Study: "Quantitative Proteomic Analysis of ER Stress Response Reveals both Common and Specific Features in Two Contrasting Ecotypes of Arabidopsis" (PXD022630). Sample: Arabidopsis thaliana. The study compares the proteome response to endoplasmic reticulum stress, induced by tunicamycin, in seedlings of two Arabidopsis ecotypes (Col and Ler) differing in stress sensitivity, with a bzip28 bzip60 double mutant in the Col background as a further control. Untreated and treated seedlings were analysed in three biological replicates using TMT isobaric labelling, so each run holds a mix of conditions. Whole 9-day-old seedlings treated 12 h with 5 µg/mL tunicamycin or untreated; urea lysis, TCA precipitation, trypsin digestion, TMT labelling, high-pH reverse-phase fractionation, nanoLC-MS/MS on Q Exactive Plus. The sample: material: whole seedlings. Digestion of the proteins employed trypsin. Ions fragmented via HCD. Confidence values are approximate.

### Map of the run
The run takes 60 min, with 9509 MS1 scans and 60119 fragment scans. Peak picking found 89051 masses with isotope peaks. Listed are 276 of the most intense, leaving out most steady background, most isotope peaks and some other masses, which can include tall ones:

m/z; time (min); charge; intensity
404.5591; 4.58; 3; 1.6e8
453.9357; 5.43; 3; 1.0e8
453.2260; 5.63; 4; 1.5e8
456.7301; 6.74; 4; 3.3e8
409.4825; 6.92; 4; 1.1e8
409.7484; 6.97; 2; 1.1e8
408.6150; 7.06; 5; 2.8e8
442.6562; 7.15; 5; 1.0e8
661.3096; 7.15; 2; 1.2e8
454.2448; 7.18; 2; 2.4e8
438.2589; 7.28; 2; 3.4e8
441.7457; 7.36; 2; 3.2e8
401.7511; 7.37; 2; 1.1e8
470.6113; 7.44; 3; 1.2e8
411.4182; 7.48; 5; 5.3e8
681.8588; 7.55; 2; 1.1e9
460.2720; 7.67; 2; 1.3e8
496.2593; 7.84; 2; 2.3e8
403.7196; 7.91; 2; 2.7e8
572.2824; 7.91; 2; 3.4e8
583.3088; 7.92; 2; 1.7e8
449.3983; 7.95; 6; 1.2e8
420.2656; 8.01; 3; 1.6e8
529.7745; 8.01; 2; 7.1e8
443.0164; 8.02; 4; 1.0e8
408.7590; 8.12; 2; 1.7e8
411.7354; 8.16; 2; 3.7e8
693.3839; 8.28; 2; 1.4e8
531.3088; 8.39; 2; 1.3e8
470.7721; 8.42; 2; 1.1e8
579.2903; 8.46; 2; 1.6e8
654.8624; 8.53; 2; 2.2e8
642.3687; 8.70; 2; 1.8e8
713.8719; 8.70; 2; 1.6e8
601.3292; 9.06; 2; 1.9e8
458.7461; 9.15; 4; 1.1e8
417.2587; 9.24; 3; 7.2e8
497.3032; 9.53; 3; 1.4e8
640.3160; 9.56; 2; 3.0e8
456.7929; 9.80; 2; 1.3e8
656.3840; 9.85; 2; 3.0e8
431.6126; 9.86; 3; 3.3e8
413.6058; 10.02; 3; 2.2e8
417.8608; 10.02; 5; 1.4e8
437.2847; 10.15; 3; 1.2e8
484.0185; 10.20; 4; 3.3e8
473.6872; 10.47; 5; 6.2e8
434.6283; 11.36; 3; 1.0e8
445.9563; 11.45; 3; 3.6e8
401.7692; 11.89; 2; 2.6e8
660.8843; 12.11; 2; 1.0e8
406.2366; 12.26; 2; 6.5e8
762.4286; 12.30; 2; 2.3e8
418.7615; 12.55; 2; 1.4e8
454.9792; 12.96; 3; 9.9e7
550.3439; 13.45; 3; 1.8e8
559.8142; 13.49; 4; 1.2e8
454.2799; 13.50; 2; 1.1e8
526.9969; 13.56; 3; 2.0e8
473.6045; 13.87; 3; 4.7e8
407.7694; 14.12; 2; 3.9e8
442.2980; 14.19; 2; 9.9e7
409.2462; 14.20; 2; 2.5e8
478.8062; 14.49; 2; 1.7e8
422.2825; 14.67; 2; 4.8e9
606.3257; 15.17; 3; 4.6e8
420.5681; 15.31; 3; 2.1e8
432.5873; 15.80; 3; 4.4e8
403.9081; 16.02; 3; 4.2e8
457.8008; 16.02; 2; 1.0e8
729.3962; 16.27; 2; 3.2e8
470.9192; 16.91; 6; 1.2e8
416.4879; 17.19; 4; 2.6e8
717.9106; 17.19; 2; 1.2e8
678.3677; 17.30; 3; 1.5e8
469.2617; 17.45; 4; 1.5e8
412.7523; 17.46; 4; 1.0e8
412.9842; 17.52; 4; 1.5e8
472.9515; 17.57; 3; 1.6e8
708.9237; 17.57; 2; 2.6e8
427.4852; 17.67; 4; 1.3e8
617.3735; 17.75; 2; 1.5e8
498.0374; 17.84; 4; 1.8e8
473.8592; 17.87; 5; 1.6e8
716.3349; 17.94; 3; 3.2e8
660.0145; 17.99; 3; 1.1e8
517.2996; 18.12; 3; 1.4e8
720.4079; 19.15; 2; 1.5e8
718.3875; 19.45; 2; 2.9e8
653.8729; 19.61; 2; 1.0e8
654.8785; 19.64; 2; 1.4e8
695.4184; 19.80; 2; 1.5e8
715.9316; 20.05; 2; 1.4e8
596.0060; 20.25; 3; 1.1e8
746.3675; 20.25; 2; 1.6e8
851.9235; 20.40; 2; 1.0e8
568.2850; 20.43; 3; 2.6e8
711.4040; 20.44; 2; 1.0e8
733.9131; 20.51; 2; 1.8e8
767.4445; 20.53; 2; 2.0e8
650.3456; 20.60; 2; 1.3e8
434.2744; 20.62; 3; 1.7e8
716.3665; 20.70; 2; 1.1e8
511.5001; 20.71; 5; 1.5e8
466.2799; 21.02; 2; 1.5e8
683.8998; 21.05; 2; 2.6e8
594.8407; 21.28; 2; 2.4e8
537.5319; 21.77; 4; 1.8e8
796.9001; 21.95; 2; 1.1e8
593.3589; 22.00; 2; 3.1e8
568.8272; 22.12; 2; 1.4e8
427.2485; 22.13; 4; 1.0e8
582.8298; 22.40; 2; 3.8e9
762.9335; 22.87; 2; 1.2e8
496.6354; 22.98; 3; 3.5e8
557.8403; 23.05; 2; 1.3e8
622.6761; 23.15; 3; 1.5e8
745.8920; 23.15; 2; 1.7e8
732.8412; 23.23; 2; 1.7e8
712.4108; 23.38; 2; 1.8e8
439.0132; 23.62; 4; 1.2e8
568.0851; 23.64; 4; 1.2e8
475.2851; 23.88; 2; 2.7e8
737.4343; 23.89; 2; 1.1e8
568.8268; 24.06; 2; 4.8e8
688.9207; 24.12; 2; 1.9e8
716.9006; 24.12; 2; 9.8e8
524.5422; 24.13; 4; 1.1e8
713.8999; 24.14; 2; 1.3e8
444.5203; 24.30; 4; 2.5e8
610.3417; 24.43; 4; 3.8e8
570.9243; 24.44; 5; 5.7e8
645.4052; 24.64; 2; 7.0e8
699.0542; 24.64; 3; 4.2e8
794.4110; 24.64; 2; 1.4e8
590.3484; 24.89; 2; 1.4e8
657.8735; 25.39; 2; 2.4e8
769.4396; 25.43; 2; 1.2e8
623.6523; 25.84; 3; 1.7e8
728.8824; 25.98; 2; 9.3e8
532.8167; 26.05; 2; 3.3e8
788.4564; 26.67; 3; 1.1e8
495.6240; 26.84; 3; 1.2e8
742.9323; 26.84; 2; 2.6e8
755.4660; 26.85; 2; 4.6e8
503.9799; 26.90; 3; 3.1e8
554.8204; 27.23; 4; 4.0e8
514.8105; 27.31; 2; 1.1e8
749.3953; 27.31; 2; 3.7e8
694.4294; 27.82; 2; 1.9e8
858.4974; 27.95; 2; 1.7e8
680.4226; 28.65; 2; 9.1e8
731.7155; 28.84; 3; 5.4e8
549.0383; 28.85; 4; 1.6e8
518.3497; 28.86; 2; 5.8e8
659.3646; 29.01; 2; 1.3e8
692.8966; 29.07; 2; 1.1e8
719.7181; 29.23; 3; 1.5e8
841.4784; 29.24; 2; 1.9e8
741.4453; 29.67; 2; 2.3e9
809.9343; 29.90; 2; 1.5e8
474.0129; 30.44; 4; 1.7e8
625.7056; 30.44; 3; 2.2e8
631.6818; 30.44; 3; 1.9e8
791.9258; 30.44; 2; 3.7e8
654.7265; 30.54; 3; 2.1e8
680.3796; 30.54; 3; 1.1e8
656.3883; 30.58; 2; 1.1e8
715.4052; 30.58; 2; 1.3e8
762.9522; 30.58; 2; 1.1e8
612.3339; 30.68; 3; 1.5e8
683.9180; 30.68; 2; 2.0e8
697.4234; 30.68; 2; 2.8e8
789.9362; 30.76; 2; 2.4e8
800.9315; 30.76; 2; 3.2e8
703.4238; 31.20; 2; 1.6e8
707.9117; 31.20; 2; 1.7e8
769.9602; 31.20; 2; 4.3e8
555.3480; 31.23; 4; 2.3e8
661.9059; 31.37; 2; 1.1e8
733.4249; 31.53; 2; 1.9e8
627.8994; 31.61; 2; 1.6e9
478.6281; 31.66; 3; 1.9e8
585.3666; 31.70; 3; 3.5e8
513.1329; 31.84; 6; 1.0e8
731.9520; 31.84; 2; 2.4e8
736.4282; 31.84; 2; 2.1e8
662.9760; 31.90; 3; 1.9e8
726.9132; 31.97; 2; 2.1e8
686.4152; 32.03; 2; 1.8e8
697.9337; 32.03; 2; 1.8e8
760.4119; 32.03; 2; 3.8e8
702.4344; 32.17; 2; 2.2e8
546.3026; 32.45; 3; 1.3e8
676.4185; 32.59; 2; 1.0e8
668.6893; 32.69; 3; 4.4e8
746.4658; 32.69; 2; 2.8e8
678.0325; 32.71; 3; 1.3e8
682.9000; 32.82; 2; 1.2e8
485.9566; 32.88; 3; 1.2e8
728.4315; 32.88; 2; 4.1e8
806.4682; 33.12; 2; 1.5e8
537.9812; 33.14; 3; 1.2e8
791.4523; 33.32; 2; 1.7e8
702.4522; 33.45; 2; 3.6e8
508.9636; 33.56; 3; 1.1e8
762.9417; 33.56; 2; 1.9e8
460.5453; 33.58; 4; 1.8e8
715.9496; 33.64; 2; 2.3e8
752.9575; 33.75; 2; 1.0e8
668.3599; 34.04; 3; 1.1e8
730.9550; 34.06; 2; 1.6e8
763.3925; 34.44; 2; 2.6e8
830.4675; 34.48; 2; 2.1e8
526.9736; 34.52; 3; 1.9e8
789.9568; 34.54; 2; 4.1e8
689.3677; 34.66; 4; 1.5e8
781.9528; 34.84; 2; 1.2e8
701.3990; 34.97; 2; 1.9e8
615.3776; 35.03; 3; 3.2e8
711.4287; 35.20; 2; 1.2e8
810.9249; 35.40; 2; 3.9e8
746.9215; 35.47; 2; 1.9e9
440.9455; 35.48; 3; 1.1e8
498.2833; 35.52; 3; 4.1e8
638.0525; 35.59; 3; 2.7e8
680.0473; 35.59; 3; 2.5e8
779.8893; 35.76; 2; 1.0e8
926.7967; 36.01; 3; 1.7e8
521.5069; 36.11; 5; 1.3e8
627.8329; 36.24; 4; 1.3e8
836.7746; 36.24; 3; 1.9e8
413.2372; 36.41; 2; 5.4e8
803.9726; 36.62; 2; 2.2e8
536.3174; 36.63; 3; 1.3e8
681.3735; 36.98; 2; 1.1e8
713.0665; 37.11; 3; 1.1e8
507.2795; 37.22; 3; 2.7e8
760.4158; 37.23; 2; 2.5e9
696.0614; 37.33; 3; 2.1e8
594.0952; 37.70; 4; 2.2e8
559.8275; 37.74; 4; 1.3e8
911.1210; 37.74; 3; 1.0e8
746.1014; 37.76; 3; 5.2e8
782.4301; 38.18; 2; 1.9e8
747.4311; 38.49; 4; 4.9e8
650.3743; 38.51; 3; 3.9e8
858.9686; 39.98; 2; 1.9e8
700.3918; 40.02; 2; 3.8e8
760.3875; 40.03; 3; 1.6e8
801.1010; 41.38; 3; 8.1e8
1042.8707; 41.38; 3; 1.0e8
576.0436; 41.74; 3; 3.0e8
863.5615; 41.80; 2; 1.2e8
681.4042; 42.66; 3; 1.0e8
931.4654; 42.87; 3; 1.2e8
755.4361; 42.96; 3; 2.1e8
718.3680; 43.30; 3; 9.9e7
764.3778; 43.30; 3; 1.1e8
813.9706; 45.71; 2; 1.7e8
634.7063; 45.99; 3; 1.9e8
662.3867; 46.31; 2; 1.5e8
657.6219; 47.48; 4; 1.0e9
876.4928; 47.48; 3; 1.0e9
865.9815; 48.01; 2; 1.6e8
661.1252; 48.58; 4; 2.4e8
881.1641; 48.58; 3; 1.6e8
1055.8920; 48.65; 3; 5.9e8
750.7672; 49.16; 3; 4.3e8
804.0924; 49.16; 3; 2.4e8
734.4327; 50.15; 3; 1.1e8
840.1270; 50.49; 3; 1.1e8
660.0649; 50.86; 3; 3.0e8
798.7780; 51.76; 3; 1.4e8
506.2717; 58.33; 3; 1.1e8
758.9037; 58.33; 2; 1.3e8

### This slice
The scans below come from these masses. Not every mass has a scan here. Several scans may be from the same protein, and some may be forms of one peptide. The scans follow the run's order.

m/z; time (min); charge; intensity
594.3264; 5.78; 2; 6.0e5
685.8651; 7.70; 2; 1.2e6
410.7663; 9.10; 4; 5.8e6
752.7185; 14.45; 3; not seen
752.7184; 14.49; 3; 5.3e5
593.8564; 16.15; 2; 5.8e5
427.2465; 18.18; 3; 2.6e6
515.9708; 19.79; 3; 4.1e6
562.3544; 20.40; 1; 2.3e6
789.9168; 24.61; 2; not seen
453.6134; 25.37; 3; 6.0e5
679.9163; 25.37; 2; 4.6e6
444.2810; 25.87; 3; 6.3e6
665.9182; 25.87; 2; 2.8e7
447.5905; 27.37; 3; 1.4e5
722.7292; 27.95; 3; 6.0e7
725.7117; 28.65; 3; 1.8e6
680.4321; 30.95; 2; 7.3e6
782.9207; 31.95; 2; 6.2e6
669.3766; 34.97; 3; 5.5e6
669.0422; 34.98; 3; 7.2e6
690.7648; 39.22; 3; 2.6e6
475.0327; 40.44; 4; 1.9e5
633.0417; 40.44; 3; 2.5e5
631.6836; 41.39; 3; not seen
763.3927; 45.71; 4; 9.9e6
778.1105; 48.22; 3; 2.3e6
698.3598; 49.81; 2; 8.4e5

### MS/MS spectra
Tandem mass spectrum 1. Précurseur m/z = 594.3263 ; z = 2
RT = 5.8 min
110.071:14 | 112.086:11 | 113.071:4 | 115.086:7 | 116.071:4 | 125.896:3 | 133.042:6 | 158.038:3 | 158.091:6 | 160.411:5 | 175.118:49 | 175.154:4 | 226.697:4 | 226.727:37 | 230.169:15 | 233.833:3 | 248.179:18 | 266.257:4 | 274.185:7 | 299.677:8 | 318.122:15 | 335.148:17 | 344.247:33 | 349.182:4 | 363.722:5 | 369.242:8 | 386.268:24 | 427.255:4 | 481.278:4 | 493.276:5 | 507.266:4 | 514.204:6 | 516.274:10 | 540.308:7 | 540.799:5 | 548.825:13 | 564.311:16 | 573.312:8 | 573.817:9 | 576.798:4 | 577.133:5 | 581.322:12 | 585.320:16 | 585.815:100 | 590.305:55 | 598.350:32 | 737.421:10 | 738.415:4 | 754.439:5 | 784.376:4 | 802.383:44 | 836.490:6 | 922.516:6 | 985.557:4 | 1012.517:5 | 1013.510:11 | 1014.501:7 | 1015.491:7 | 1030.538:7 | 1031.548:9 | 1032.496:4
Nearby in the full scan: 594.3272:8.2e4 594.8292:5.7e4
Matched peaks:
y1 +R: 175.118
y2 +C[Carbamidomethyl]: 335.148
y5 +GVV: 590.305
y7 +PD: 802.383
b1 +[TMT6plex]-R: 386.268
b3 +PD: 598.350
b5 +GV: 754.439
b6^2 +V: 427.255
b7^2 +C[Carbamidomethyl]: 507.266
y1-NH3: 158.091
y2-NH3: 318.122
y7-H2O: 784.376
b3-NH3: 581.322
b5-NH3: 737.421
b6-NH3: 836.490
p-H2O^2: 585.320
p-NH3^2: 585.815
immonium R-NH3: 112.086
immonium C(cam): 133.042
tag ion: 230.169
b5-NH3+i: 738.415
Candidate peptides: {"[TMT6plex]-RPDGVVC[Carbamidomethyl]R": "99%"}
Protein: Protein LIKE EARLY STARVATION, chloroplastic (LESV, Q5EAH9)

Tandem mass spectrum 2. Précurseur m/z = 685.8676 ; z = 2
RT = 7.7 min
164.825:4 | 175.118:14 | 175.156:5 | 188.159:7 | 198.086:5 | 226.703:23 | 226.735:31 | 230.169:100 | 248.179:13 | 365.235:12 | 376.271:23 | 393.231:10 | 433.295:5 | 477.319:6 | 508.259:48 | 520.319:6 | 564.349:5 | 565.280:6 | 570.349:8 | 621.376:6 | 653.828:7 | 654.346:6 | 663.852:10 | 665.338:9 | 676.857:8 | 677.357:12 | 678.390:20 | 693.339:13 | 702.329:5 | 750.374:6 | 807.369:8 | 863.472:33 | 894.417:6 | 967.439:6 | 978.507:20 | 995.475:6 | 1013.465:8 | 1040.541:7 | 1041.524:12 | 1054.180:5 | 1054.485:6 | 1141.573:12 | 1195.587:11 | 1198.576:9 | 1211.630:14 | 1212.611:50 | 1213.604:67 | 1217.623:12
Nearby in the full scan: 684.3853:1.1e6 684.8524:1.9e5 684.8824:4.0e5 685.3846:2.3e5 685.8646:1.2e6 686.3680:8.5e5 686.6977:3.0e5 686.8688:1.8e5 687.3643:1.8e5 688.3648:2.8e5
Matched peaks:
y1 +K[TMT6plex]: 376.271
y2 +T: 477.319
y3 +S: 564.349
y4 +G: 621.376
y5 +G: 678.390
y7 +GQ: 863.472
y8 +D: 978.507
b1 +[TMT6plex]-Y: 393.231
b2 +D: 508.259
b3 +G: 565.280
b4 +Q: 693.339
b5 +G: 750.374
b6 +G: 807.369
b7 +S: 894.417
b8 +T: 995.475
a1: 365.235
a4: 665.338
p-H2O^2: 676.857
p-NH3^2: 677.357
tag ion: 230.169
Candidate peptides: {"[TMT6plex]-YDGQGGSTK[TMT6plex]": "99%"}
Protein: Protein LIKE EARLY STARVATION, chloroplastic (LESV, Q5EAH9)

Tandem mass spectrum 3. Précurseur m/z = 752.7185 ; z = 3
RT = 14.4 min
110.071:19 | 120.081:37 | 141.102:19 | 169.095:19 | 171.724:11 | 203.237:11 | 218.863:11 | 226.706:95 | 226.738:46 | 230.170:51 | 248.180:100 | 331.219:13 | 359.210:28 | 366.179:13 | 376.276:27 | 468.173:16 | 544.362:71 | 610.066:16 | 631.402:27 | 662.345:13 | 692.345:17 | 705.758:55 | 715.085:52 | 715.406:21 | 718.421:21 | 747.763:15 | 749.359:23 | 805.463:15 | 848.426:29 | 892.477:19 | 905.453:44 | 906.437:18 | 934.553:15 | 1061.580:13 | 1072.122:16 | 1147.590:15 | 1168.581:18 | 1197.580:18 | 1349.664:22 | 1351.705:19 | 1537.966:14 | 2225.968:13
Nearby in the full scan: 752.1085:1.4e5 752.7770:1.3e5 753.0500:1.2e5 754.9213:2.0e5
Matched peaks:
y1 +K[TMT6plex]: 376.276
y3 +PA: 544.362
y4 +S: 631.402
y5 +S: 718.421
y6 +S: 805.463
y7 +S: 892.477
y10 +SPA: 1147.590
y12 +FG: 1351.705
b5: 692.345
b6 +G: 749.359
b7 +V: 848.426
b8 +G: 905.453
immonium F: 120.081
tag ion: 230.170
Candidate peptides: {"[TMT6plex]-NSSSSGVGFGSPASSSSPAK[TMT6plex]": "99%"}
Protein: hypothetical protein (AT9943_LOCUS21901, A0A7G2FFB3)

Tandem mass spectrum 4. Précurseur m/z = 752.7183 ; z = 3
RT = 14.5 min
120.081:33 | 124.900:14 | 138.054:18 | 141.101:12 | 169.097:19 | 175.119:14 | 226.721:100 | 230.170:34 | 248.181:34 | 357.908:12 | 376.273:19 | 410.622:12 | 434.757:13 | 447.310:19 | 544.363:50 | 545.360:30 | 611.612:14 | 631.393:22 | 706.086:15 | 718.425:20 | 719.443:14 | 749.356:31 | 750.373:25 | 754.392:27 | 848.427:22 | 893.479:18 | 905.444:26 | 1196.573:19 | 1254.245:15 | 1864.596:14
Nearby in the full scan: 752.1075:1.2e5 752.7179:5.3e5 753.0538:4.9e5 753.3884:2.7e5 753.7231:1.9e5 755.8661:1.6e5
The same precursor as scan 3 and at about the same time. The peaks in common include scan 3's b6, b7, b8, y1, y3, y4 and y5.
Matched peaks:
y1 +K[TMT6plex]: 376.273
y2 +A: 447.310
y3 +P: 544.363
y4 +S: 631.393
y5 +S: 718.425
y14^2: 754.392
b6: 749.356
b7 +V: 848.427
b8 +G: 905.444
b11 +FGS: 1196.573
int(PA-CO): 141.101
int(PA): 169.097
immonium F: 120.081
tag ion: 230.170
y3+i: 545.360
Candidate peptides: {"[TMT6plex]-NSSSSGVGFGSPASSSSPAK[TMT6plex]": "90%"}
Protein: hypothetical protein (AT9943_LOCUS21901, A0A7G2FFB3)

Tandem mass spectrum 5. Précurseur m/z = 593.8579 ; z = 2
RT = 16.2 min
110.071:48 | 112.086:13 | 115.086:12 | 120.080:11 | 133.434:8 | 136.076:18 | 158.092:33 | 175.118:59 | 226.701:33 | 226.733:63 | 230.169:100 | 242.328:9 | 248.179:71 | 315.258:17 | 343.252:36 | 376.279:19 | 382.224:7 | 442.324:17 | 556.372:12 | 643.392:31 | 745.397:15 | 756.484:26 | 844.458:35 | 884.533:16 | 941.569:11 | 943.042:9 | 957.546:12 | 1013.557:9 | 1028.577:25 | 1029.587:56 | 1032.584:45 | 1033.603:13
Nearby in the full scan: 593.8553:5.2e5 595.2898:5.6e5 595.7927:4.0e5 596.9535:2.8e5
Matched peaks:
y1 +R: 175.118
y7: 745.397
y8 +V: 844.458
b1 +[TMT6plex]-L: 343.252
b2 +V: 442.324
b3 +N: 556.372
b4 +S: 643.392
b5 +L: 756.484
b6 +Q: 884.533
b7 +G: 941.569
y1-NH3: 158.092
a1: 315.258
immonium R-NH3: 112.086
tag ion: 230.169
Candidate peptides: {"[TMT6plex]-LVNSLQGAR": "99%"}
Protein: hypothetical protein (AT9943_LOCUS21901, A0A7G2FFB3)

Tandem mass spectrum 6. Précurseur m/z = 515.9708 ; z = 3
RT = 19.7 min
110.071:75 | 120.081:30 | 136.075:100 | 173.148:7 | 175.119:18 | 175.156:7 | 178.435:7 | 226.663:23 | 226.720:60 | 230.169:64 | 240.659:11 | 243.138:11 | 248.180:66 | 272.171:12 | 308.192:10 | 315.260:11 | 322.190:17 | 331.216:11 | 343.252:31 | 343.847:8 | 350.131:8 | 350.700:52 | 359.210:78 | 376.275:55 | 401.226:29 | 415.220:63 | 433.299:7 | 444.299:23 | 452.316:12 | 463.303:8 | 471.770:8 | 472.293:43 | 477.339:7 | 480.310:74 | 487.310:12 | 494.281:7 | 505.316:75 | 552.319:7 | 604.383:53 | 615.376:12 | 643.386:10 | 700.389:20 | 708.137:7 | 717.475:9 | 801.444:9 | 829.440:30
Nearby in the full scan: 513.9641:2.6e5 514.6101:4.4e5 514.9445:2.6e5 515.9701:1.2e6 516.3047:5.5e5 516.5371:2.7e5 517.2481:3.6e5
Matched peaks:
y1 +K[TMT6plex]: 376.275
y2 +E: 505.316
y3 +V: 604.383
y4 +L: 717.475
b1 +[TMT6plex]-L: 343.252
b2 +H: 480.310
b2^2: 240.659
b3 +Y: 643.386
b3^2: 322.190
b4 +G: 700.389
b4^2: 350.700
b5 +E: 829.440
b5^2: 415.220
b6^2 +L: 471.770
y2-H2O: 487.310
a1: 315.260
a2: 452.316
a3: 615.376
a5: 801.444
int(EL): 243.138
int(YGE): 350.131
immonium H: 110.071
immonium Y: 136.075
tag ion: 230.169
Candidate peptides: {"[TMT6plex]-LHYGELVEK[TMT6plex]": "99%"}
Protein: 4-hydroxy-3-methylbut-2-enyl diphosphate reductase, chloroplastic (ISPH, Q94B35)

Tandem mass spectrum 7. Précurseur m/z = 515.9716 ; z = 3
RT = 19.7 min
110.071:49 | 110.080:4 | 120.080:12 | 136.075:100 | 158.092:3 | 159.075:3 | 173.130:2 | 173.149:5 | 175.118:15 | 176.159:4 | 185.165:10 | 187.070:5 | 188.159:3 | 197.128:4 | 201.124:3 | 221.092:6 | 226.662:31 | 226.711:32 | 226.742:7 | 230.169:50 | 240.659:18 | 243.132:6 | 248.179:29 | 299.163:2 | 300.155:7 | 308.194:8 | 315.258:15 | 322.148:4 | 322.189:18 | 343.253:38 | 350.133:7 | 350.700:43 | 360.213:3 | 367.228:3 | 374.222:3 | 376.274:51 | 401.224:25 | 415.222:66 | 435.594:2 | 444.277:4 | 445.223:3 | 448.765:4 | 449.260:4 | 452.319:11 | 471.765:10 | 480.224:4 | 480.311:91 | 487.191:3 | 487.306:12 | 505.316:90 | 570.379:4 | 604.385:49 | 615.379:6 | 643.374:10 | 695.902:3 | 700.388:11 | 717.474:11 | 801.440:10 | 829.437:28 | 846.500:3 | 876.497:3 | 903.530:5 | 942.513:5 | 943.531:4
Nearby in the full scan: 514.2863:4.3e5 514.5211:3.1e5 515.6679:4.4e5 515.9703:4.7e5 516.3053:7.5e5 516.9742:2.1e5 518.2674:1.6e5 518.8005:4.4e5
Same precursor as scan 6 and at about the same time. Recurring here: that scan's b4^2, b5, b5^2, b6^2, y1, y2, y3 and y4.
Matched peaks:
y1 +K[TMT6plex]: 376.274
y2 +E: 505.316
y3 +V: 604.385
y4 +L: 717.474
y6 +GE: 903.530
b1 +[TMT6plex]-L: 343.253
b2 +H: 480.311
b2^2: 240.659
b3 +Y: 643.374
b3^2: 322.189
b4 +G: 700.388
b4^2: 350.700
b5 +E: 829.437
b5^2: 415.222
b6 +L: 942.513
b6^2: 471.765
y2-H2O: 487.306
a1: 315.258
a2: 452.319
a3: 615.379
a5: 801.440
int(GE-CO): 159.075
int(GE): 187.070
int(YG): 221.092
int(EL): 243.132
int(GEL): 300.155
int(YGE): 350.133
int(HYGE): 487.191
immonium H: 110.071
immonium Y: 136.075
tag ion: 230.169
b6+i: 943.531
Candidate peptides: {"[TMT6plex]-LHYGELVEK[TMT6plex]": "99%"}
Protein: 4-hydroxy-3-methylbut-2-enyl diphosphate reductase, chloroplastic (ISPH, Q94B35)

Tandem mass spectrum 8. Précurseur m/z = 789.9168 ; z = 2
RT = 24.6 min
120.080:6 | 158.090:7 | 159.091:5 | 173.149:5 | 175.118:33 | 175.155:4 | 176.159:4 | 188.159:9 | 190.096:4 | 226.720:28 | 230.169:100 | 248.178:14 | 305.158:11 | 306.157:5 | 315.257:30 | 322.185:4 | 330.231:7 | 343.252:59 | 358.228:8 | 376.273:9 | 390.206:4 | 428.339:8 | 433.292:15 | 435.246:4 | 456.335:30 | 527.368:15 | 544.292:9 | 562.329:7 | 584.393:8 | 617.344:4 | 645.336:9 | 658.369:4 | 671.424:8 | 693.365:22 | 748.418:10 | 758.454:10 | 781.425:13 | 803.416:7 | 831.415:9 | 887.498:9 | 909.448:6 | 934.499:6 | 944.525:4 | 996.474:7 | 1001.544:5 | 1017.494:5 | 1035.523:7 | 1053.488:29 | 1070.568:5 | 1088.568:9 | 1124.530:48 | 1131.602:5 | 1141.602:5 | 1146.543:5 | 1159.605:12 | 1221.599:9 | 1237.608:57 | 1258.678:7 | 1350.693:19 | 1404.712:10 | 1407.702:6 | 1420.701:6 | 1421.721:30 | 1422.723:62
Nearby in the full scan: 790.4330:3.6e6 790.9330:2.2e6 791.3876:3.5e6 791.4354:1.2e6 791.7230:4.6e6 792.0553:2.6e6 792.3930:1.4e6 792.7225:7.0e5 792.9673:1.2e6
Matched peaks:
y1 +K[TMT6plex]: 376.273
y2 +G: 433.292
y3 +E: 562.329
y4 +W: 748.418
y5 +W: 934.499
y6 +T: 1035.523
y8 +GE: 1221.599
b1 +[TMT6plex]-Q: 358.228
b3 +GE: 544.292
b4 +T: 645.336
b5 +W: 831.415
b6 +W: 1017.494
b7 +E: 1146.543
a1: 330.231
a4: 617.344
a5: 803.416
immonium W: 159.091
tag ion: 230.169
Candidate peptides: {"[TMT6plex]-QGETWWEGK[TMT6plex]": "90%"}
Protein: Protein LIKE EARLY STARVATION, chloroplastic (LESV, Q5EAH9)
Likely interfering peptide: [TMT6plex]-LIAGSSEGGSAVFR/2 at m/z 790.43, with y1 175.118, y2 322.185, b2 456.335, b3 527.368, b4 584.393, b5 671.424, y7 693.365, b6 758.454, b7 887.498, y9 909.448, b8 944.525, y10 996.474, b9 1001.544, y11 1053.488, b10 1088.568, y12 1124.530, b11 1159.605, y13 1237.608, b12 1258.678

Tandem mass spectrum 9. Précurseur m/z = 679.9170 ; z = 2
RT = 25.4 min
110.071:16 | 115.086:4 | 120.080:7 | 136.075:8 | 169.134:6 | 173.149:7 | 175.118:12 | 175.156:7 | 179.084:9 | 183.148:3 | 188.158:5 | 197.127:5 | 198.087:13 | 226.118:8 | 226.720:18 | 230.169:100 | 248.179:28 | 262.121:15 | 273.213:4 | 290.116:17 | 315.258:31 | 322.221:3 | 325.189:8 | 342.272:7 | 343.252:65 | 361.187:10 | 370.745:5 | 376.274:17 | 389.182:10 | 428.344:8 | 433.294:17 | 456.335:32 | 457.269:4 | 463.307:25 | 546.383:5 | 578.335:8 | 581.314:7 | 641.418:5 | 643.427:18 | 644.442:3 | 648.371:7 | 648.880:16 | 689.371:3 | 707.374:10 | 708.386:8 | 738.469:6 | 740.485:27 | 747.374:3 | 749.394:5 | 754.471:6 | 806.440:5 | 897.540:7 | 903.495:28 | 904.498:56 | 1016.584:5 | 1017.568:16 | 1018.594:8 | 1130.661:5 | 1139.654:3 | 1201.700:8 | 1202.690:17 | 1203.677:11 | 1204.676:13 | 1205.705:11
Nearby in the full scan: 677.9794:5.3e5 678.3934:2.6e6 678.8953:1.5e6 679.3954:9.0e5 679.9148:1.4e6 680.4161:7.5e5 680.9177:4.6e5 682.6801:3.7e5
Matched peaks:
y1 +K[TMT6plex]: 376.274
y2 +S: 463.307
y3 +D: 578.335
y4 +E: 707.374
y5 +V: 806.440
y6 +P: 903.495
y7 +I: 1016.584
b1 +[TMT6plex]-I: 343.252
b2 +I: 456.335
y4-H2O: 689.371
a1: 315.258
a2: 428.344
tag ion: 230.169
y4+i: 708.386
Candidate peptides: {"[TMT6plex]-IIPVEDSK[TMT6plex]": "99%"}
Protein: 4-hydroxy-3-methylbut-2-enyl diphosphate reductase, chloroplastic (ISPH, Q94B35)

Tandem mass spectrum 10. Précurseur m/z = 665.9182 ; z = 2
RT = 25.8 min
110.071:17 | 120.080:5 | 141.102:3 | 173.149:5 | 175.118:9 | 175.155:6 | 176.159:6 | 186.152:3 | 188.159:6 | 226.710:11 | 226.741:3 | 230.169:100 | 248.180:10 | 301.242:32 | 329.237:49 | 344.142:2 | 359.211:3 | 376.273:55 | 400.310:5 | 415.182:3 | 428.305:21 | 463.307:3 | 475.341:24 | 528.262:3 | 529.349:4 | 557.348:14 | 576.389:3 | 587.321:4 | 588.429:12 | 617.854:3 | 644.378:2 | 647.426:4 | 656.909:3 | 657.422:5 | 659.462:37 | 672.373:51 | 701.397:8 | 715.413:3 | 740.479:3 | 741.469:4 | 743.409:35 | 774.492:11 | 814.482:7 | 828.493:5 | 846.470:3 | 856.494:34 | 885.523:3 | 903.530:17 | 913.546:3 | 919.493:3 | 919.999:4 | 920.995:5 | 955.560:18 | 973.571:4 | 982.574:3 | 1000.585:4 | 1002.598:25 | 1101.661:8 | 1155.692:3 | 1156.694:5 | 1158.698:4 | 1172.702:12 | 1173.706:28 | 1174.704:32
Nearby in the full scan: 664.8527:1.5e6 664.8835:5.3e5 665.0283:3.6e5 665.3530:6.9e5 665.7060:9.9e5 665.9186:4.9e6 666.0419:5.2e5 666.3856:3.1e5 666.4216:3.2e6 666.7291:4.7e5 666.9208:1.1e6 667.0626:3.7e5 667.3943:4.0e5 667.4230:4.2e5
Matched peaks:
y1 +K[TMT6plex]: 376.273
y2 +V: 475.341
y3 +L: 588.429
y4 +A: 659.462
y5 +D: 774.492
y6 +E: 903.530
y7 +V: 1002.598
b1 +[TMT6plex]-V: 329.237
b2 +V: 428.305
b3 +E: 557.348
b4 +D: 672.373
b5 +A: 743.409
b6 +L: 856.494
b7 +V: 955.560
y6-H2O: 885.523
a1: 301.242
a2: 400.310
a3: 529.349
a4: 644.378
a5: 715.413
a6: 828.493
p-H2O^2: 656.909
int(VED): 344.142
int(VEDA): 415.182
tag ion: 230.169
p-H2O^2+i: 657.422
Candidate peptides: {"[TMT6plex]-VVEDALVK[TMT6plex]": "99%"}
Protein: 4-hydroxy-3-methylbut-2-enyl diphosphate reductase, chloroplastic (ISPH, Q94B35)
Likely interfering peptide: [TMT6plex]-IETQLVSHNVALSK[TMT6plex]/3 at m/z 666.40, with y2 463.307, y3 576.389, y4 647.426, b4 701.397, b5 814.482, b6 913.546, b7 1000.585

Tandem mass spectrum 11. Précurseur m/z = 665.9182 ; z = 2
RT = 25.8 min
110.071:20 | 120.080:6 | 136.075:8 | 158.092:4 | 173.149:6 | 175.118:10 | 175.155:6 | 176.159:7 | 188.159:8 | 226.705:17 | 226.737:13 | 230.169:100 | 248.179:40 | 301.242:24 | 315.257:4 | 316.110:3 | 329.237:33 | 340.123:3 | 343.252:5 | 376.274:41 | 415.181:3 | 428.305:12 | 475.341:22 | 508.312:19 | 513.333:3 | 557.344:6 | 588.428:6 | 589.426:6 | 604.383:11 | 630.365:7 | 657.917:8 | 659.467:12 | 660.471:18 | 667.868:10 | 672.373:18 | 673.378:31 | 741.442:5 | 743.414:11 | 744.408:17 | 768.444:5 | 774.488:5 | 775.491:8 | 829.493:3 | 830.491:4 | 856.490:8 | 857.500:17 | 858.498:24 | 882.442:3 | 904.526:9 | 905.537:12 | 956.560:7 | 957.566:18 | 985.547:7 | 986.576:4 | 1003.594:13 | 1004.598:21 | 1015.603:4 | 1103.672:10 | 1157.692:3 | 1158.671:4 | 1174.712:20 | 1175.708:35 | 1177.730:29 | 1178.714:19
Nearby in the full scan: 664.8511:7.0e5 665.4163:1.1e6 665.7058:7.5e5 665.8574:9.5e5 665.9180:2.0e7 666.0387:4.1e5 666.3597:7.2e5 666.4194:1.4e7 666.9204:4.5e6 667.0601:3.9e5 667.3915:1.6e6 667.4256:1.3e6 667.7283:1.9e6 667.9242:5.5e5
The same precursor as scan 10 and at about the same time. Shared peaks include scan 10's b4, b5, b6, y1, y2, y3, y4 and y5.
Matched peaks:
y1 +K[TMT6plex]: 376.274
y2 +V: 475.341
y3 +L: 588.428
y4 +A: 659.467
y5 +D: 774.488
b1 +[TMT6plex]-V: 329.237
b2 +V: 428.305
b3 +E: 557.344
b4 +D: 672.373
b5 +A: 743.414
b6 +L: 856.490
a1: 301.242
int(EDA): 316.110
int(VEDA): 415.181
tag ion: 230.169
Candidate peptides: {"[TMT6plex]-VVEDALVK[TMT6plex]": "99%"}
Protein: 4-hydroxy-3-methylbut-2-enyl diphosphate reductase, chloroplastic (ISPH, Q94B35)

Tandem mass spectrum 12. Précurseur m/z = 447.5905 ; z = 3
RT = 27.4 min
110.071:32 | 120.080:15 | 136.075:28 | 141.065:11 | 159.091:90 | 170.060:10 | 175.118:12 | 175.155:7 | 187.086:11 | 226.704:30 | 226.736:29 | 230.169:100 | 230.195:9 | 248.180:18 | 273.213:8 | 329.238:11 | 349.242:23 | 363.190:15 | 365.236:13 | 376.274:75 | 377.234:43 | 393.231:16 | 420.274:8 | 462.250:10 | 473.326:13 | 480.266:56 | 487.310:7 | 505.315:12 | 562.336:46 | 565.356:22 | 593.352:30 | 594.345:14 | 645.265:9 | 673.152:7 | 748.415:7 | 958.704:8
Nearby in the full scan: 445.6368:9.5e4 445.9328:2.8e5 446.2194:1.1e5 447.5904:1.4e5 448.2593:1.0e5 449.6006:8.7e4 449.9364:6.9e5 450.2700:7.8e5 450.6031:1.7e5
Matched peaks:
y1 +K[TMT6plex]: 376.274
y2 +E: 505.315
y3 +G: 562.336
y4 +W: 748.415
b1 +[TMT6plex]-Y: 393.231
b2 +S: 480.266
b3 +L: 593.352
y2-H2O: 487.310
b2-H2O: 462.250
a1: 365.236
a3: 565.356
immonium Y: 136.075
immonium W: 159.091
tag ion: 230.169
Candidate peptides: {"[TMT6plex]-YSLWGEK[TMT6plex]": "99%"}
Protein: Chlorophyllase-1 (CLH1, O22527)

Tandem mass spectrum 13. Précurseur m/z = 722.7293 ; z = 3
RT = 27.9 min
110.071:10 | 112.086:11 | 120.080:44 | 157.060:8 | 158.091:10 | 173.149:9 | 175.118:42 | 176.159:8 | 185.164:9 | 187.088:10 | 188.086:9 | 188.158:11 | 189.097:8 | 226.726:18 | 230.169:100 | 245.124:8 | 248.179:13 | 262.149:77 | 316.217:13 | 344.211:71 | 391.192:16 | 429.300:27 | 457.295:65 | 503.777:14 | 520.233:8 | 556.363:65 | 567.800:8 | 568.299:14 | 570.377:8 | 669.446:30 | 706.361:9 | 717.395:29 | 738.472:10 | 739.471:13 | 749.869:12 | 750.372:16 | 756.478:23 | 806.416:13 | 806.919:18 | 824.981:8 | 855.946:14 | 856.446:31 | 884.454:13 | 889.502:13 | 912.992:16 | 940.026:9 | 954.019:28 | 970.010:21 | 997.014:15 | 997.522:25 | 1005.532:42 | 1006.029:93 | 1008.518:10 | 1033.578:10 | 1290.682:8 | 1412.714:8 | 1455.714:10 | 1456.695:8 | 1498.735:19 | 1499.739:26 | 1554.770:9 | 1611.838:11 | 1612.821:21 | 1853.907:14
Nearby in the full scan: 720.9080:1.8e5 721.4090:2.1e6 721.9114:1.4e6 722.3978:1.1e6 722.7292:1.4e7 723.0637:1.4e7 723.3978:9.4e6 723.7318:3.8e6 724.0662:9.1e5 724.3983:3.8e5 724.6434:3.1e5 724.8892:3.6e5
Matched peaks:
y1 +R: 175.118
y2 +S: 262.149
y3 +E: 391.192
y4 +E: 520.233
y7^2 +EQK[TMT6plex]: 567.800
b1 +[TMT6plex]-N: 344.211
b2 +I: 457.295
b3 +V: 556.363
b4 +I: 669.446
b5 +S: 756.478
y1-NH3: 158.091
y2-NH3: 245.124
b5-H2O: 738.472
a1: 316.217
a2: 429.300
immonium R-NH3: 112.086
immonium F: 120.080
tag ion: 230.169
Candidate peptides: {"[TMT6plex]-NIVISFEEQK[TMT6plex]EESR": "99%"}
Protein: Small ribosomal subunit protein uS15c (rps15, P56805)

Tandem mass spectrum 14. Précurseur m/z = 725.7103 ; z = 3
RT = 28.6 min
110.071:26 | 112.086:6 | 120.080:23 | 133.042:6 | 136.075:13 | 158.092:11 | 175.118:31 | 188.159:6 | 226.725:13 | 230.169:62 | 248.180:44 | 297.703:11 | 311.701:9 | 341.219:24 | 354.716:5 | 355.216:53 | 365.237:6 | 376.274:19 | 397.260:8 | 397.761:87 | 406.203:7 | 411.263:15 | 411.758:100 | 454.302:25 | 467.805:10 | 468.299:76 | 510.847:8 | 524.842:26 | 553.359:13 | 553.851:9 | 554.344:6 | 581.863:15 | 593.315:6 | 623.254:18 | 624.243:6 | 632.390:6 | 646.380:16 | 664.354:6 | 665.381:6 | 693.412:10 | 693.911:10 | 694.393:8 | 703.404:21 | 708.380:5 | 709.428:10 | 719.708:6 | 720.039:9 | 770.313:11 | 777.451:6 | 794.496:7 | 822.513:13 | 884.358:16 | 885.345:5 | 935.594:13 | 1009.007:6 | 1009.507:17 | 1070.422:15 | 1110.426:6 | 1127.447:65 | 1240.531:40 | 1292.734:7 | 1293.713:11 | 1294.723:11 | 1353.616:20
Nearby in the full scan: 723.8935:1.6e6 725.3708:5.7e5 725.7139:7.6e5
Matched peaks:
y1 +R: 175.118
y4 +GSS: 406.203
y6 +GC[Carbamidomethyl]: 623.254
y7 +F: 770.313
y8 +N: 884.358
y10 +GE: 1070.422
y11 +G: 1127.447
y12 +I: 1240.531
y13 +I: 1353.616
b2^2 +TK[TMT6plex]: 230.169
b3^2 +Y: 311.701
b4 +S: 709.428
b4^2: 355.216
b5 +I: 822.513
b5^2: 411.758
b6 +I: 935.594
b6^2: 468.299
b7^2 +I: 524.842
b8^2 +G: 553.359
b9^2 +G: 581.863
b10^2 +E: 646.380
b11^2 +N: 703.404
y1-NH3: 158.092
y11-NH3: 1110.426
b11-H2O^2: 694.393
a5: 794.496
p-H2O^3: 719.708
p-NH3^3: 720.039
int(IIGG): 341.219
immonium R-NH3: 112.086
immonium F: 120.080
immonium C(cam): 133.042
immonium Y: 136.075
Candidate peptides: {"TK[TMT6plex]YSIIIGGENFGC[Carbamidomethyl]GSSR": "85%", "none of these": "15%"}
Protein: 3-isopropylmalate dehydratase small subunit 1 (SSU1, Q9ZW85)

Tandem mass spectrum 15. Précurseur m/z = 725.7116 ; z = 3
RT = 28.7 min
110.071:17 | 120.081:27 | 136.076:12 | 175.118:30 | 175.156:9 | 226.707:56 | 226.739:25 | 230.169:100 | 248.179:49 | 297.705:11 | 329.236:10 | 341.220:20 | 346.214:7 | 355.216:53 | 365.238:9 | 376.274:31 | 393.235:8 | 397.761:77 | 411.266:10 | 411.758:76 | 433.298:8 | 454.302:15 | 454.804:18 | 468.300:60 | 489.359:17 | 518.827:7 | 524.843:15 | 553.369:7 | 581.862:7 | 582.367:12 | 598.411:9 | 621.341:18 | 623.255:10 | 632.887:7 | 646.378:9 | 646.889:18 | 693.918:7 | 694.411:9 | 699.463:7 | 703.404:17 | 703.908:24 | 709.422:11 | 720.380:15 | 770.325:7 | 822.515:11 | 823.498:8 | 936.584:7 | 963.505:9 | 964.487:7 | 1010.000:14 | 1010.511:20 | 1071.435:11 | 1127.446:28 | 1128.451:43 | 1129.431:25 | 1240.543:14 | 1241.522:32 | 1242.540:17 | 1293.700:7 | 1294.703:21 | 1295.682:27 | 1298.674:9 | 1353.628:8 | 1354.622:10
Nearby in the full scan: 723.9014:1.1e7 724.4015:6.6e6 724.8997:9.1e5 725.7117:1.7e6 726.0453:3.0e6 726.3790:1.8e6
The same precursor as scan 14 and at about the same time. Shared peaks include that scan's b10^2, b11^2, y1, y6, y7, y11, y12 and y13.
Matched peaks:
y1 +R: 175.118
y6: 623.255
y7 +F: 770.325
y11: 1127.446
y12 +I: 1240.543
y13 +I: 1353.628
b2^2 +TK[TMT6plex]: 230.169
b4 +YS: 709.422
b4^2: 355.216
b5 +I: 822.515
b5^2: 411.758
b6^2 +I: 468.300
b7^2 +I: 524.843
b8^2 +G: 553.369
b9^2 +G: 581.862
b10^2 +E: 646.378
b11^2 +N: 703.404
b4-H2O^2: 346.214
b11-H2O^2: 694.411
int(IIGG): 341.220
immonium F: 120.081
immonium Y: 136.076
b11^2+i: 703.908
y13+i: 1354.622
Candidate peptides: {"TK[TMT6plex]YSIIIGGENFGC[Carbamidomethyl]GSSR": "90%"}
Protein: 3-isopropylmalate dehydratase small subunit 1 (SSU1, Q9ZW85)

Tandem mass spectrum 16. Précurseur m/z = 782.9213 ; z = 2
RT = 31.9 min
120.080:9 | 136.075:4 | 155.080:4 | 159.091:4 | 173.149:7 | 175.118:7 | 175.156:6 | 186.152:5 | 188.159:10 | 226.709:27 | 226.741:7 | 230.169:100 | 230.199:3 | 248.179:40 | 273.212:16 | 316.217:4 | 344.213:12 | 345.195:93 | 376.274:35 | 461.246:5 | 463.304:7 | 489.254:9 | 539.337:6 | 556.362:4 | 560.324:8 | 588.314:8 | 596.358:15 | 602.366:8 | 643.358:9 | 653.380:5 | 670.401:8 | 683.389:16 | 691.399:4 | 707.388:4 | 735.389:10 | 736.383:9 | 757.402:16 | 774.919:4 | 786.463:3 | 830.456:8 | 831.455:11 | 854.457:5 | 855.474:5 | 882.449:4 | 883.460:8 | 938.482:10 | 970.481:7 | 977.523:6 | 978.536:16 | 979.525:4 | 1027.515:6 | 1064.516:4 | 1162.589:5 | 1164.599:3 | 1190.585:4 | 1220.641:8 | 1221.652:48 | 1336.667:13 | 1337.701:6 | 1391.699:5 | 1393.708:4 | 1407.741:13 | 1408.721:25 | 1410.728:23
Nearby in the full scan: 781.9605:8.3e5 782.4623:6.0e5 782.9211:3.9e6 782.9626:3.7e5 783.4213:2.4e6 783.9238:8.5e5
Matched peaks:
y1 +K[TMT6plex]: 376.274
y2 +Y: 539.337
y3 +G: 596.358
y4 +S: 683.389
y5 +F: 830.456
y6 +F: 977.523
y9 +GSV: 1220.641
b1 +[TMT6plex]-N[Deamidated]: 345.195
b4 +GSV: 588.314
b5 +F: 735.389
b6 +F: 882.449
a4: 560.324
a5: 707.388
a6: 854.457
immonium F: 120.080
immonium Y: 136.075
tag ion: 230.169
b5+i: 736.383
a6+i: 855.474
Candidate peptides: {"[TMT6plex]-N[Deamidated]GSVFFSGYK[TMT6plex]": "98%"}
Protein: Histone deacetylase HDT3 (HDT3, Q9LZR5)

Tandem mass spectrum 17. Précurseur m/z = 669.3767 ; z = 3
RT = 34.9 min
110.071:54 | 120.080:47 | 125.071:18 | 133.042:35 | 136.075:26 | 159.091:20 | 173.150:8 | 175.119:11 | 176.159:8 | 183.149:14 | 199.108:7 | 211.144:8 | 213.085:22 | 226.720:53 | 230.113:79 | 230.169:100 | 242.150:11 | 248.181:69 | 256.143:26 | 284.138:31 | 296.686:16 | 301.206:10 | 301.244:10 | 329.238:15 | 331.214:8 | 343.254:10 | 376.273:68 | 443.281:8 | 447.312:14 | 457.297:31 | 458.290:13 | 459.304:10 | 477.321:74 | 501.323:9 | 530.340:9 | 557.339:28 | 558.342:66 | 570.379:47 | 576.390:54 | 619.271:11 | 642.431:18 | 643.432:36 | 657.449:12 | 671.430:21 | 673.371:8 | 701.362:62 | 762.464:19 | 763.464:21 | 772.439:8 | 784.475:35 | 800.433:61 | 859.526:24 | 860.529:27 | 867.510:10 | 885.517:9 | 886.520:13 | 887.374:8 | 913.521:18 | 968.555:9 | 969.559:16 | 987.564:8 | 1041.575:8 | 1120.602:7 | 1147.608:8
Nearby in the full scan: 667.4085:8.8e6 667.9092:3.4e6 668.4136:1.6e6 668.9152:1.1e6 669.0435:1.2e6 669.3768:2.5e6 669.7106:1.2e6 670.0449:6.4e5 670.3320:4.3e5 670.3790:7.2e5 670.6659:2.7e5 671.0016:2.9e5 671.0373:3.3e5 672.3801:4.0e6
Matched peaks:
y1 +K[TMT6plex]: 376.273
y2 +T: 477.321
y3 +V: 576.390
y4 +W: 762.464
y5 +P: 859.526
y7 +TC[Carbamidomethyl]: 1120.602
b1 +[TMT6plex]-V: 329.238
b2 +Q: 457.297
b3 +I: 570.379
b5 +VD: 784.475
b6 +T: 885.517
y2-H2O: 459.304
b6-H2O: 867.510
b7-H2O: 968.555
b7-NH3: 969.559
a1: 301.244
immonium C(cam): 133.042
immonium W: 159.091
tag ion: 230.169
y4+i: 763.464
y5+i: 860.529
b6+i: 886.520
Candidate peptides: {"[TMT6plex]-VQIVDTTC[Carbamidomethyl]PWVTK[TMT6plex] as its M+1 isotope": "99%"}
Protein: 4-hydroxy-3-methylbut-2-enyl diphosphate reductase, chloroplastic (ISPH, Q94B35)

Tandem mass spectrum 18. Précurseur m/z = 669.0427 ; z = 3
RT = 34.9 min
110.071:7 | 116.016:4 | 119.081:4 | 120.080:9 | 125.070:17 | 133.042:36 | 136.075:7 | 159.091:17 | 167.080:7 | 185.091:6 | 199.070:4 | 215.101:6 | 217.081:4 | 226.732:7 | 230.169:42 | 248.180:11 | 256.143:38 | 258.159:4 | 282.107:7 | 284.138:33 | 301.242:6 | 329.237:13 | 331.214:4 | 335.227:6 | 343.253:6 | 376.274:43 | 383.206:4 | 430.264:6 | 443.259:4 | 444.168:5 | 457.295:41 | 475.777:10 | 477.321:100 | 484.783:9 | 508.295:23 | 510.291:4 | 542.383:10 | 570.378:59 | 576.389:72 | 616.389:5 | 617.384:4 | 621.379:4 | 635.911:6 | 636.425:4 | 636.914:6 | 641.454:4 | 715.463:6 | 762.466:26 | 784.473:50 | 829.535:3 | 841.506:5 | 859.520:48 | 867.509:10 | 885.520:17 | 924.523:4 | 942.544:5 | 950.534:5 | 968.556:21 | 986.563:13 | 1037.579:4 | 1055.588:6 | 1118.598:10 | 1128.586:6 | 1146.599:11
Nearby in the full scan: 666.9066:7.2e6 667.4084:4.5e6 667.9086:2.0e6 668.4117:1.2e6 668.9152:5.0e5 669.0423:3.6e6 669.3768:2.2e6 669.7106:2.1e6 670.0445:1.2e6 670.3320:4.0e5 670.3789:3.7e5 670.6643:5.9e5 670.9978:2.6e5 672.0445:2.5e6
Matched peaks:
y1 +K[TMT6plex]: 376.274
y2 +T: 477.321
y3 +V: 576.389
y4 +W: 762.466
y5 +P: 859.520
y5^2: 430.264
b1 +[TMT6plex]-V: 329.237
b2 +Q: 457.295
b3 +I: 570.378
b5 +VD: 784.473
b6 +T: 885.520
b7 +T: 986.563
b8 +C[Carbamidomethyl]: 1146.599
y5-H2O: 841.506
b6-H2O: 867.509
b7-H2O: 968.556
b8-H2O: 1128.586
a1: 301.242
a3: 542.383
a8: 1118.598
int(DT-H2O): 199.070
int(VD): 215.101
int(DT): 217.081
int(PW-CO): 256.143
int(PW): 284.138
int(PWV): 383.206
int(C[Carbamidomethyl]PW): 444.168
immonium C(cam): 133.042
immonium W: 159.091
tag ion: 230.169
Candidate peptides: {"[TMT6plex]-VQIVDTTC[Carbamidomethyl]PWVTK[TMT6plex]": "99%"}
Protein: 4-hydroxy-3-methylbut-2-enyl diphosphate reductase, chloroplastic (ISPH, Q94B35)

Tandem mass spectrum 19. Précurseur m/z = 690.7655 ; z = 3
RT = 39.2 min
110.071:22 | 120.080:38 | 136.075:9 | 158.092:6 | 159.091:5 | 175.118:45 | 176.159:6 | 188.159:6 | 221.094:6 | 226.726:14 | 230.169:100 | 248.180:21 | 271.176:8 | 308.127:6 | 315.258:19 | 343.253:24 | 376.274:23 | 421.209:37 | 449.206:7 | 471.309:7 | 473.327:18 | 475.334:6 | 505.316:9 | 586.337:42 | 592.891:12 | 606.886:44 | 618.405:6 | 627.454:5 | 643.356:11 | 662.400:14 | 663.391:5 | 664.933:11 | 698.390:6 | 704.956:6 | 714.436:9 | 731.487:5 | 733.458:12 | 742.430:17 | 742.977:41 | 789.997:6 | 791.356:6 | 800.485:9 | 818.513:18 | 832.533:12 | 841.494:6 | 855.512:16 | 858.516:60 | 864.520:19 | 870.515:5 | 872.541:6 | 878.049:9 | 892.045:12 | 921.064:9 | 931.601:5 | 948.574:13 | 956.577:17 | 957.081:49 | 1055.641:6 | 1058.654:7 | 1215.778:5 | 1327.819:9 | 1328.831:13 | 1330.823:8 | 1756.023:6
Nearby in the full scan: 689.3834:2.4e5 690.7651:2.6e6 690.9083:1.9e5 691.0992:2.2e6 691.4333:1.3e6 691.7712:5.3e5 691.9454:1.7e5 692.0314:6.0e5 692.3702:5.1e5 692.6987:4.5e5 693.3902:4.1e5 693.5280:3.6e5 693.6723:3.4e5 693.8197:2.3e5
Matched peaks:
y1 +R: 175.118
y6: 662.400
y8 +PV: 858.516
y9 +K[TMT6plex]: 1215.778
y10^2 +L: 664.933
y12^2 +GV: 742.977
y13^2 +D: 800.485
y14^2 +Q: 864.520
b1 +[TMT6plex]-I: 343.253
b2 +Q: 471.309
b3 +D: 586.337
b4 +G: 643.356
b5 +V: 742.430
b6 +L: 855.512
b7^2 +K[TMT6plex]: 606.886
b9^2 +PV: 704.956
b10^2 +G: 733.458
b11^2 +L: 789.997
b12^2 +G: 818.513
b13^2 +F: 892.045
b14^2 +I: 948.574
y1-NH3: 158.092
y2-NH3: 271.176
y8-NH3: 841.494
a1: 315.258
a5: 714.436
immonium F: 120.080
tag ion: 230.169
Candidate peptides: {"[TMT6plex]-IQDGVLK[TMT6plex]PVGLGFIR": "90%", "[TMT6plex]-IQDGVLK[TMT6plex]PVGLGFLR": "10%"}
The sequence fits with Ile and with Leu.
Protein: UDP-glycosyltransferase 84A3 (UGT84A3, O23401) (or a close relative)

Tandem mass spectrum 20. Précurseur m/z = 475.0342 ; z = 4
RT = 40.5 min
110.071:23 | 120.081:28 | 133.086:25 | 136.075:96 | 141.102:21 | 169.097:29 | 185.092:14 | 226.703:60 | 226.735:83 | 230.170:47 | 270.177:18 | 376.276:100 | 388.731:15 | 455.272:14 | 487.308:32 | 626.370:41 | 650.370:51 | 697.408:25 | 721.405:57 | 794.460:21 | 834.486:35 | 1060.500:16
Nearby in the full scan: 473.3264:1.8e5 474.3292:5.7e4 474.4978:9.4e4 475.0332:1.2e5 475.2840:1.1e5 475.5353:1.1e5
Matched peaks:
y1 +K[TMT6plex]: 376.276
y3 +SY: 626.370
y4 +A: 697.408
y5 +P: 794.460
b3 +[TMT6plex]-LGS: 487.308
b4 +Y: 650.370
b5 +A: 721.405
b6 +L: 834.486
y5-H2O^2: 388.731
int(PA-CO): 141.102
int(PA): 169.097
int(LVG): 270.177
immonium Y: 136.075
tag ion: 230.170
Candidate peptides: {"[TMT6plex]-LGSYALVGLPASYK[TMT6plex]": "99%"}
Protein: 3-isopropylmalate dehydratase small subunit 1 (SSU1, Q9ZW85)

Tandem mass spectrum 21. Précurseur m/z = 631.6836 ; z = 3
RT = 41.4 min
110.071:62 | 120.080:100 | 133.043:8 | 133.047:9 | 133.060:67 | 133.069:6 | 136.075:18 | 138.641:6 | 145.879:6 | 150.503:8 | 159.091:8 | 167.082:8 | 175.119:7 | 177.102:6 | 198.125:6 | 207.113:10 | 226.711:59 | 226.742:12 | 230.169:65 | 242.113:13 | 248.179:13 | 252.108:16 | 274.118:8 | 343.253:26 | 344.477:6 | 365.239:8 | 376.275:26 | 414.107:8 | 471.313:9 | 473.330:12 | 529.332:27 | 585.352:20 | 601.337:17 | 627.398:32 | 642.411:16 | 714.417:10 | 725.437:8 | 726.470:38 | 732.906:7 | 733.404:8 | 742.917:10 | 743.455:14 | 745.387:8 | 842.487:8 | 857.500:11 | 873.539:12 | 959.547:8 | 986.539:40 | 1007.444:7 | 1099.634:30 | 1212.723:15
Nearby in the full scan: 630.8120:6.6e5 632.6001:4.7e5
Matched peaks:
y1 +N: 133.060
b1 +[TMT6plex]-L: 343.253
b2 +W: 529.332
b3 +I: 642.411
b4 +T: 743.455
b5 +N: 857.500
b6 +E: 986.539
b7 +I: 1099.634
b8 +I: 1212.723
b4-H2O: 725.437
immonium H: 110.071
immonium W: 159.091
tag ion: 230.169
Candidate peptides: {"[TMT6plex]-LWITNEIIHNPTVN": "99%"}
Protein: 4-hydroxy-3-methylbut-2-enyl diphosphate reductase, chloroplastic (ISPH, Q94B35)

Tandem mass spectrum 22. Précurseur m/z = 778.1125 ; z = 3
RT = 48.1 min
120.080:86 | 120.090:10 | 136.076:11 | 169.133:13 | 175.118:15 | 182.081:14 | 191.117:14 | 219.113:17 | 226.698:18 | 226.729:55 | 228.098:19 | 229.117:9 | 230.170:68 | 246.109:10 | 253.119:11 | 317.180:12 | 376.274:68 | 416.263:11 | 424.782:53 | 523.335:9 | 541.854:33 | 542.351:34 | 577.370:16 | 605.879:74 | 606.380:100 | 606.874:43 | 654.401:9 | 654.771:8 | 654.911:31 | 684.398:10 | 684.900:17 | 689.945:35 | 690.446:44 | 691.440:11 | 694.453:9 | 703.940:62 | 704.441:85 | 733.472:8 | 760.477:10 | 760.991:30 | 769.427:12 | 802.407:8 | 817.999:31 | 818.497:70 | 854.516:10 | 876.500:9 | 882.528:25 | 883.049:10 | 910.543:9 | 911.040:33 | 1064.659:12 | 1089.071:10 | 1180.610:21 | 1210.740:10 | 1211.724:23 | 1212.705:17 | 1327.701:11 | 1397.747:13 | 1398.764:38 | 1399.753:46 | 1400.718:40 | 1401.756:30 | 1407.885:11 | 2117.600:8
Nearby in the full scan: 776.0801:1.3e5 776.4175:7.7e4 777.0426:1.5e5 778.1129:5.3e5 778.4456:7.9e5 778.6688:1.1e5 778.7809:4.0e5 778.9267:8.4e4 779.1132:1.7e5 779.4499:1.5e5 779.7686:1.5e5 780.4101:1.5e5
Matched peaks:
y1 +Y: 182.081
y2 +A: 253.119
b6^2: 541.854
b7^2 +A: 577.370
b8 +G: 1210.740
b8^2: 605.879
b9^2 +P: 654.401
b10^2 +V: 703.940
b11^2 +I: 760.477
b12^2 +D: 817.999
b15^2 +AGG: 910.543
b6-H2O: 1064.659
immonium F: 120.080
immonium Y: 136.076
tag ion: 230.170
b6^2+i: 542.351
b8^2+i: 606.380
b8^2+2i: 606.874
b10^2+i: 704.441
Candidate peptides: {"[TMT6plex]-LK[TMT6plex]PIGDAGPVIDAGGIFAY": "70%", "[TMT6plex]-LK[TMT6plex]PLGDAGPVIDAGGIFAY": "25%"}
The sequence fits with Ile and with Leu.
Protein: 3-isopropylmalate dehydratase small subunit 1 (SSU1, Q9ZW85) (or a close relative)

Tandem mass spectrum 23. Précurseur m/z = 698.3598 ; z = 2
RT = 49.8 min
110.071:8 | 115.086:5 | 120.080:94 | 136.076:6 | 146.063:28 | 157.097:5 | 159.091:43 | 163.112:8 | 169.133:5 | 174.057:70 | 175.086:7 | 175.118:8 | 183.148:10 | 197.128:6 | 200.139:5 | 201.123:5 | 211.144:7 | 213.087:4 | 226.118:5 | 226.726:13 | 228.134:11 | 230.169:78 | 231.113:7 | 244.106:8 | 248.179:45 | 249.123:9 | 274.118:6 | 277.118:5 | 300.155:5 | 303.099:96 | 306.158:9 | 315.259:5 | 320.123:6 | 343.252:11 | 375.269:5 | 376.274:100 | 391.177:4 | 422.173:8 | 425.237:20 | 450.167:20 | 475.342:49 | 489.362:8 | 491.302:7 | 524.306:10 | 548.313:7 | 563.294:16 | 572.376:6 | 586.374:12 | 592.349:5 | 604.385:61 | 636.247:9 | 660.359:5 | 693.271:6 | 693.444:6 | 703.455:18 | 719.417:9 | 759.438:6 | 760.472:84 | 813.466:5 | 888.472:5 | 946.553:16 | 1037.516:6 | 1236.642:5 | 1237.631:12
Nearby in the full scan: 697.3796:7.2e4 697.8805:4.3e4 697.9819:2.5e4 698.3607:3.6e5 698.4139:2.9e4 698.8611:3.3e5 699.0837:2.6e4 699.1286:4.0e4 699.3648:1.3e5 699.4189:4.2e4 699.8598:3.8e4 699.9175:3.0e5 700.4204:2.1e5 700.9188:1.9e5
Matched peaks:
y1 +K[TMT6plex]: 376.274
y2 +V: 475.342
y3 +E: 604.385
y4 +V: 703.455
y5 +G: 760.472
y6 +W: 946.553
b1 +[Acetyl]-M: 174.057
b2 +E: 303.099
b3 +F: 450.167
b4 +W: 636.247
b5 +G: 693.271
y3-H2O: 586.374
a1: 146.063
a3: 422.173
int(GV): 157.097
int(WG): 244.106
int(EF-CO): 249.123
int(EF): 277.118
int(FWG): 391.177
immonium F: 120.080
immonium W: 159.091
tag ion: 230.169
Candidate peptides: {"[Acetyl]-MEFWGVEVK[TMT6plex]": "99%"}
Protein: Histone deacetylase HDT3 (HDT3, Q9LZR5)

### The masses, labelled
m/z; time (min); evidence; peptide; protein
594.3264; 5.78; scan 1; [TMT6plex]-RPDGVVC[Carbamidomethyl]R; LESV
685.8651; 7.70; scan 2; [TMT6plex]-YDGQGGSTK[TMT6plex]; LESV
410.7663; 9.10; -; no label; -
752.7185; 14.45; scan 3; [TMT6plex]-NSSSSGVGFGSPASSSSPAK[TMT6plex]; hypothetical protein (A0A7G2FFB3)
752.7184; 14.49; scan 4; [TMT6plex]-NSSSSGVGFGSPASSSSPAK[TMT6plex]; hypothetical protein (A0A7G2FFB3)
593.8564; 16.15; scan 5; [TMT6plex]-LVNSLQGAR; hypothetical protein (A0A7G2FFB3)
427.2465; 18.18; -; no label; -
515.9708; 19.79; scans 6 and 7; [TMT6plex]-LHYGELVEK[TMT6plex]; ISPH
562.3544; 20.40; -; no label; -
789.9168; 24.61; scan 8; [TMT6plex]-QGETWWEGK[TMT6plex]; LESV
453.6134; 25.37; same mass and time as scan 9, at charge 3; [TMT6plex]-IIPVEDSK[TMT6plex]; ISPH
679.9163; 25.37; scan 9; [TMT6plex]-IIPVEDSK[TMT6plex]; ISPH
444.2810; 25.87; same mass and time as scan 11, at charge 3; [TMT6plex]-VVEDALVK[TMT6plex]; ISPH
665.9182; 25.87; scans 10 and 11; [TMT6plex]-VVEDALVK[TMT6plex]; ISPH
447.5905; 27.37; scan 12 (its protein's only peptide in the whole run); [TMT6plex]-YSLWGEK[TMT6plex]; CLH1 (rests on one peptide)
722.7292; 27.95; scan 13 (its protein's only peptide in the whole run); [TMT6plex]-NIVISFEEQK[TMT6plex]EESR; rps15 (rests on one peptide)
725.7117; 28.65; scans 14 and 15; TK[TMT6plex]YSIIIGGENFGC[Carbamidomethyl]GSSR; SSU1
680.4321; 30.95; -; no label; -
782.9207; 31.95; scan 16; [TMT6plex]-N[Deamidated]GSVFFSGYK[TMT6plex]; HDT3
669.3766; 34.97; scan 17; [TMT6plex]-VQIVDTTC[Carbamidomethyl]PWVTK[TMT6plex] as its M+1 isotope; ISPH
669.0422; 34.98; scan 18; [TMT6plex]-VQIVDTTC[Carbamidomethyl]PWVTK[TMT6plex]; ISPH
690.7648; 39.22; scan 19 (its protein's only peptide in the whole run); [TMT6plex]-IQDGVLK[TMT6plex]PVGLGFIR; UGT84A3 (or a close relative) (rests on one peptide)
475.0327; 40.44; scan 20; [TMT6plex]-LGSYALVGLPASYK[TMT6plex]; SSU1
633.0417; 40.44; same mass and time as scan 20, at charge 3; [TMT6plex]-LGSYALVGLPASYK[TMT6plex]; SSU1
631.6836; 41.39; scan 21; [TMT6plex]-LWITNEIIHNPTVN; ISPH
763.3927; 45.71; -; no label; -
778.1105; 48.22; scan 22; [TMT6plex]-LK[TMT6plex]PIGDAGPVIDAGGIFAY (I or L uncertain); SSU1 (or a close relative)
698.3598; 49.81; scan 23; [Acetyl]-MEFWGVEVK[TMT6plex]; HDT3

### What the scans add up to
- Scans 1, 2 and 8: 3 peptides of Protein LIKE EARLY STARVATION, chloroplastic (LESV, Q5EAH9). These scans cover residues 328-335, 459-467 and 501-509 of its 578 residues.
- Scans 3, 4 and 5: 2 peptides of hypothetical protein (AT9943_LOCUS21901, A0A7G2FFB3). These scans cover residues 553-561 and 724-743 of its 860 residues.
- Scans 6, 7, 9, 10, 11, 17, 18 and 21: 5 peptides of 4-hydroxy-3-methylbut-2-enyl diphosphate reductase, chloroplastic (ISPH, Q94B35). These scans cover residues 144-157, 167-174, 206-218, 415-423 and 446-453 of its 466 residues.
- Scans 14, 15, 20 and 22: 3 peptides of 3-isopropylmalate dehydratase small subunit 1 (SSU1, Q9ZW85). These scans cover residues 105-118, 129-146 and 221-239 of its 251 residues. 1 of the peptides could also come from a close relative.
- Scans 16 and 23: 2 peptides of Histone deacetylase HDT3 (HDT3, Q9LZR5). These scans cover residues 1-9 and 84-93 of its 294 residues.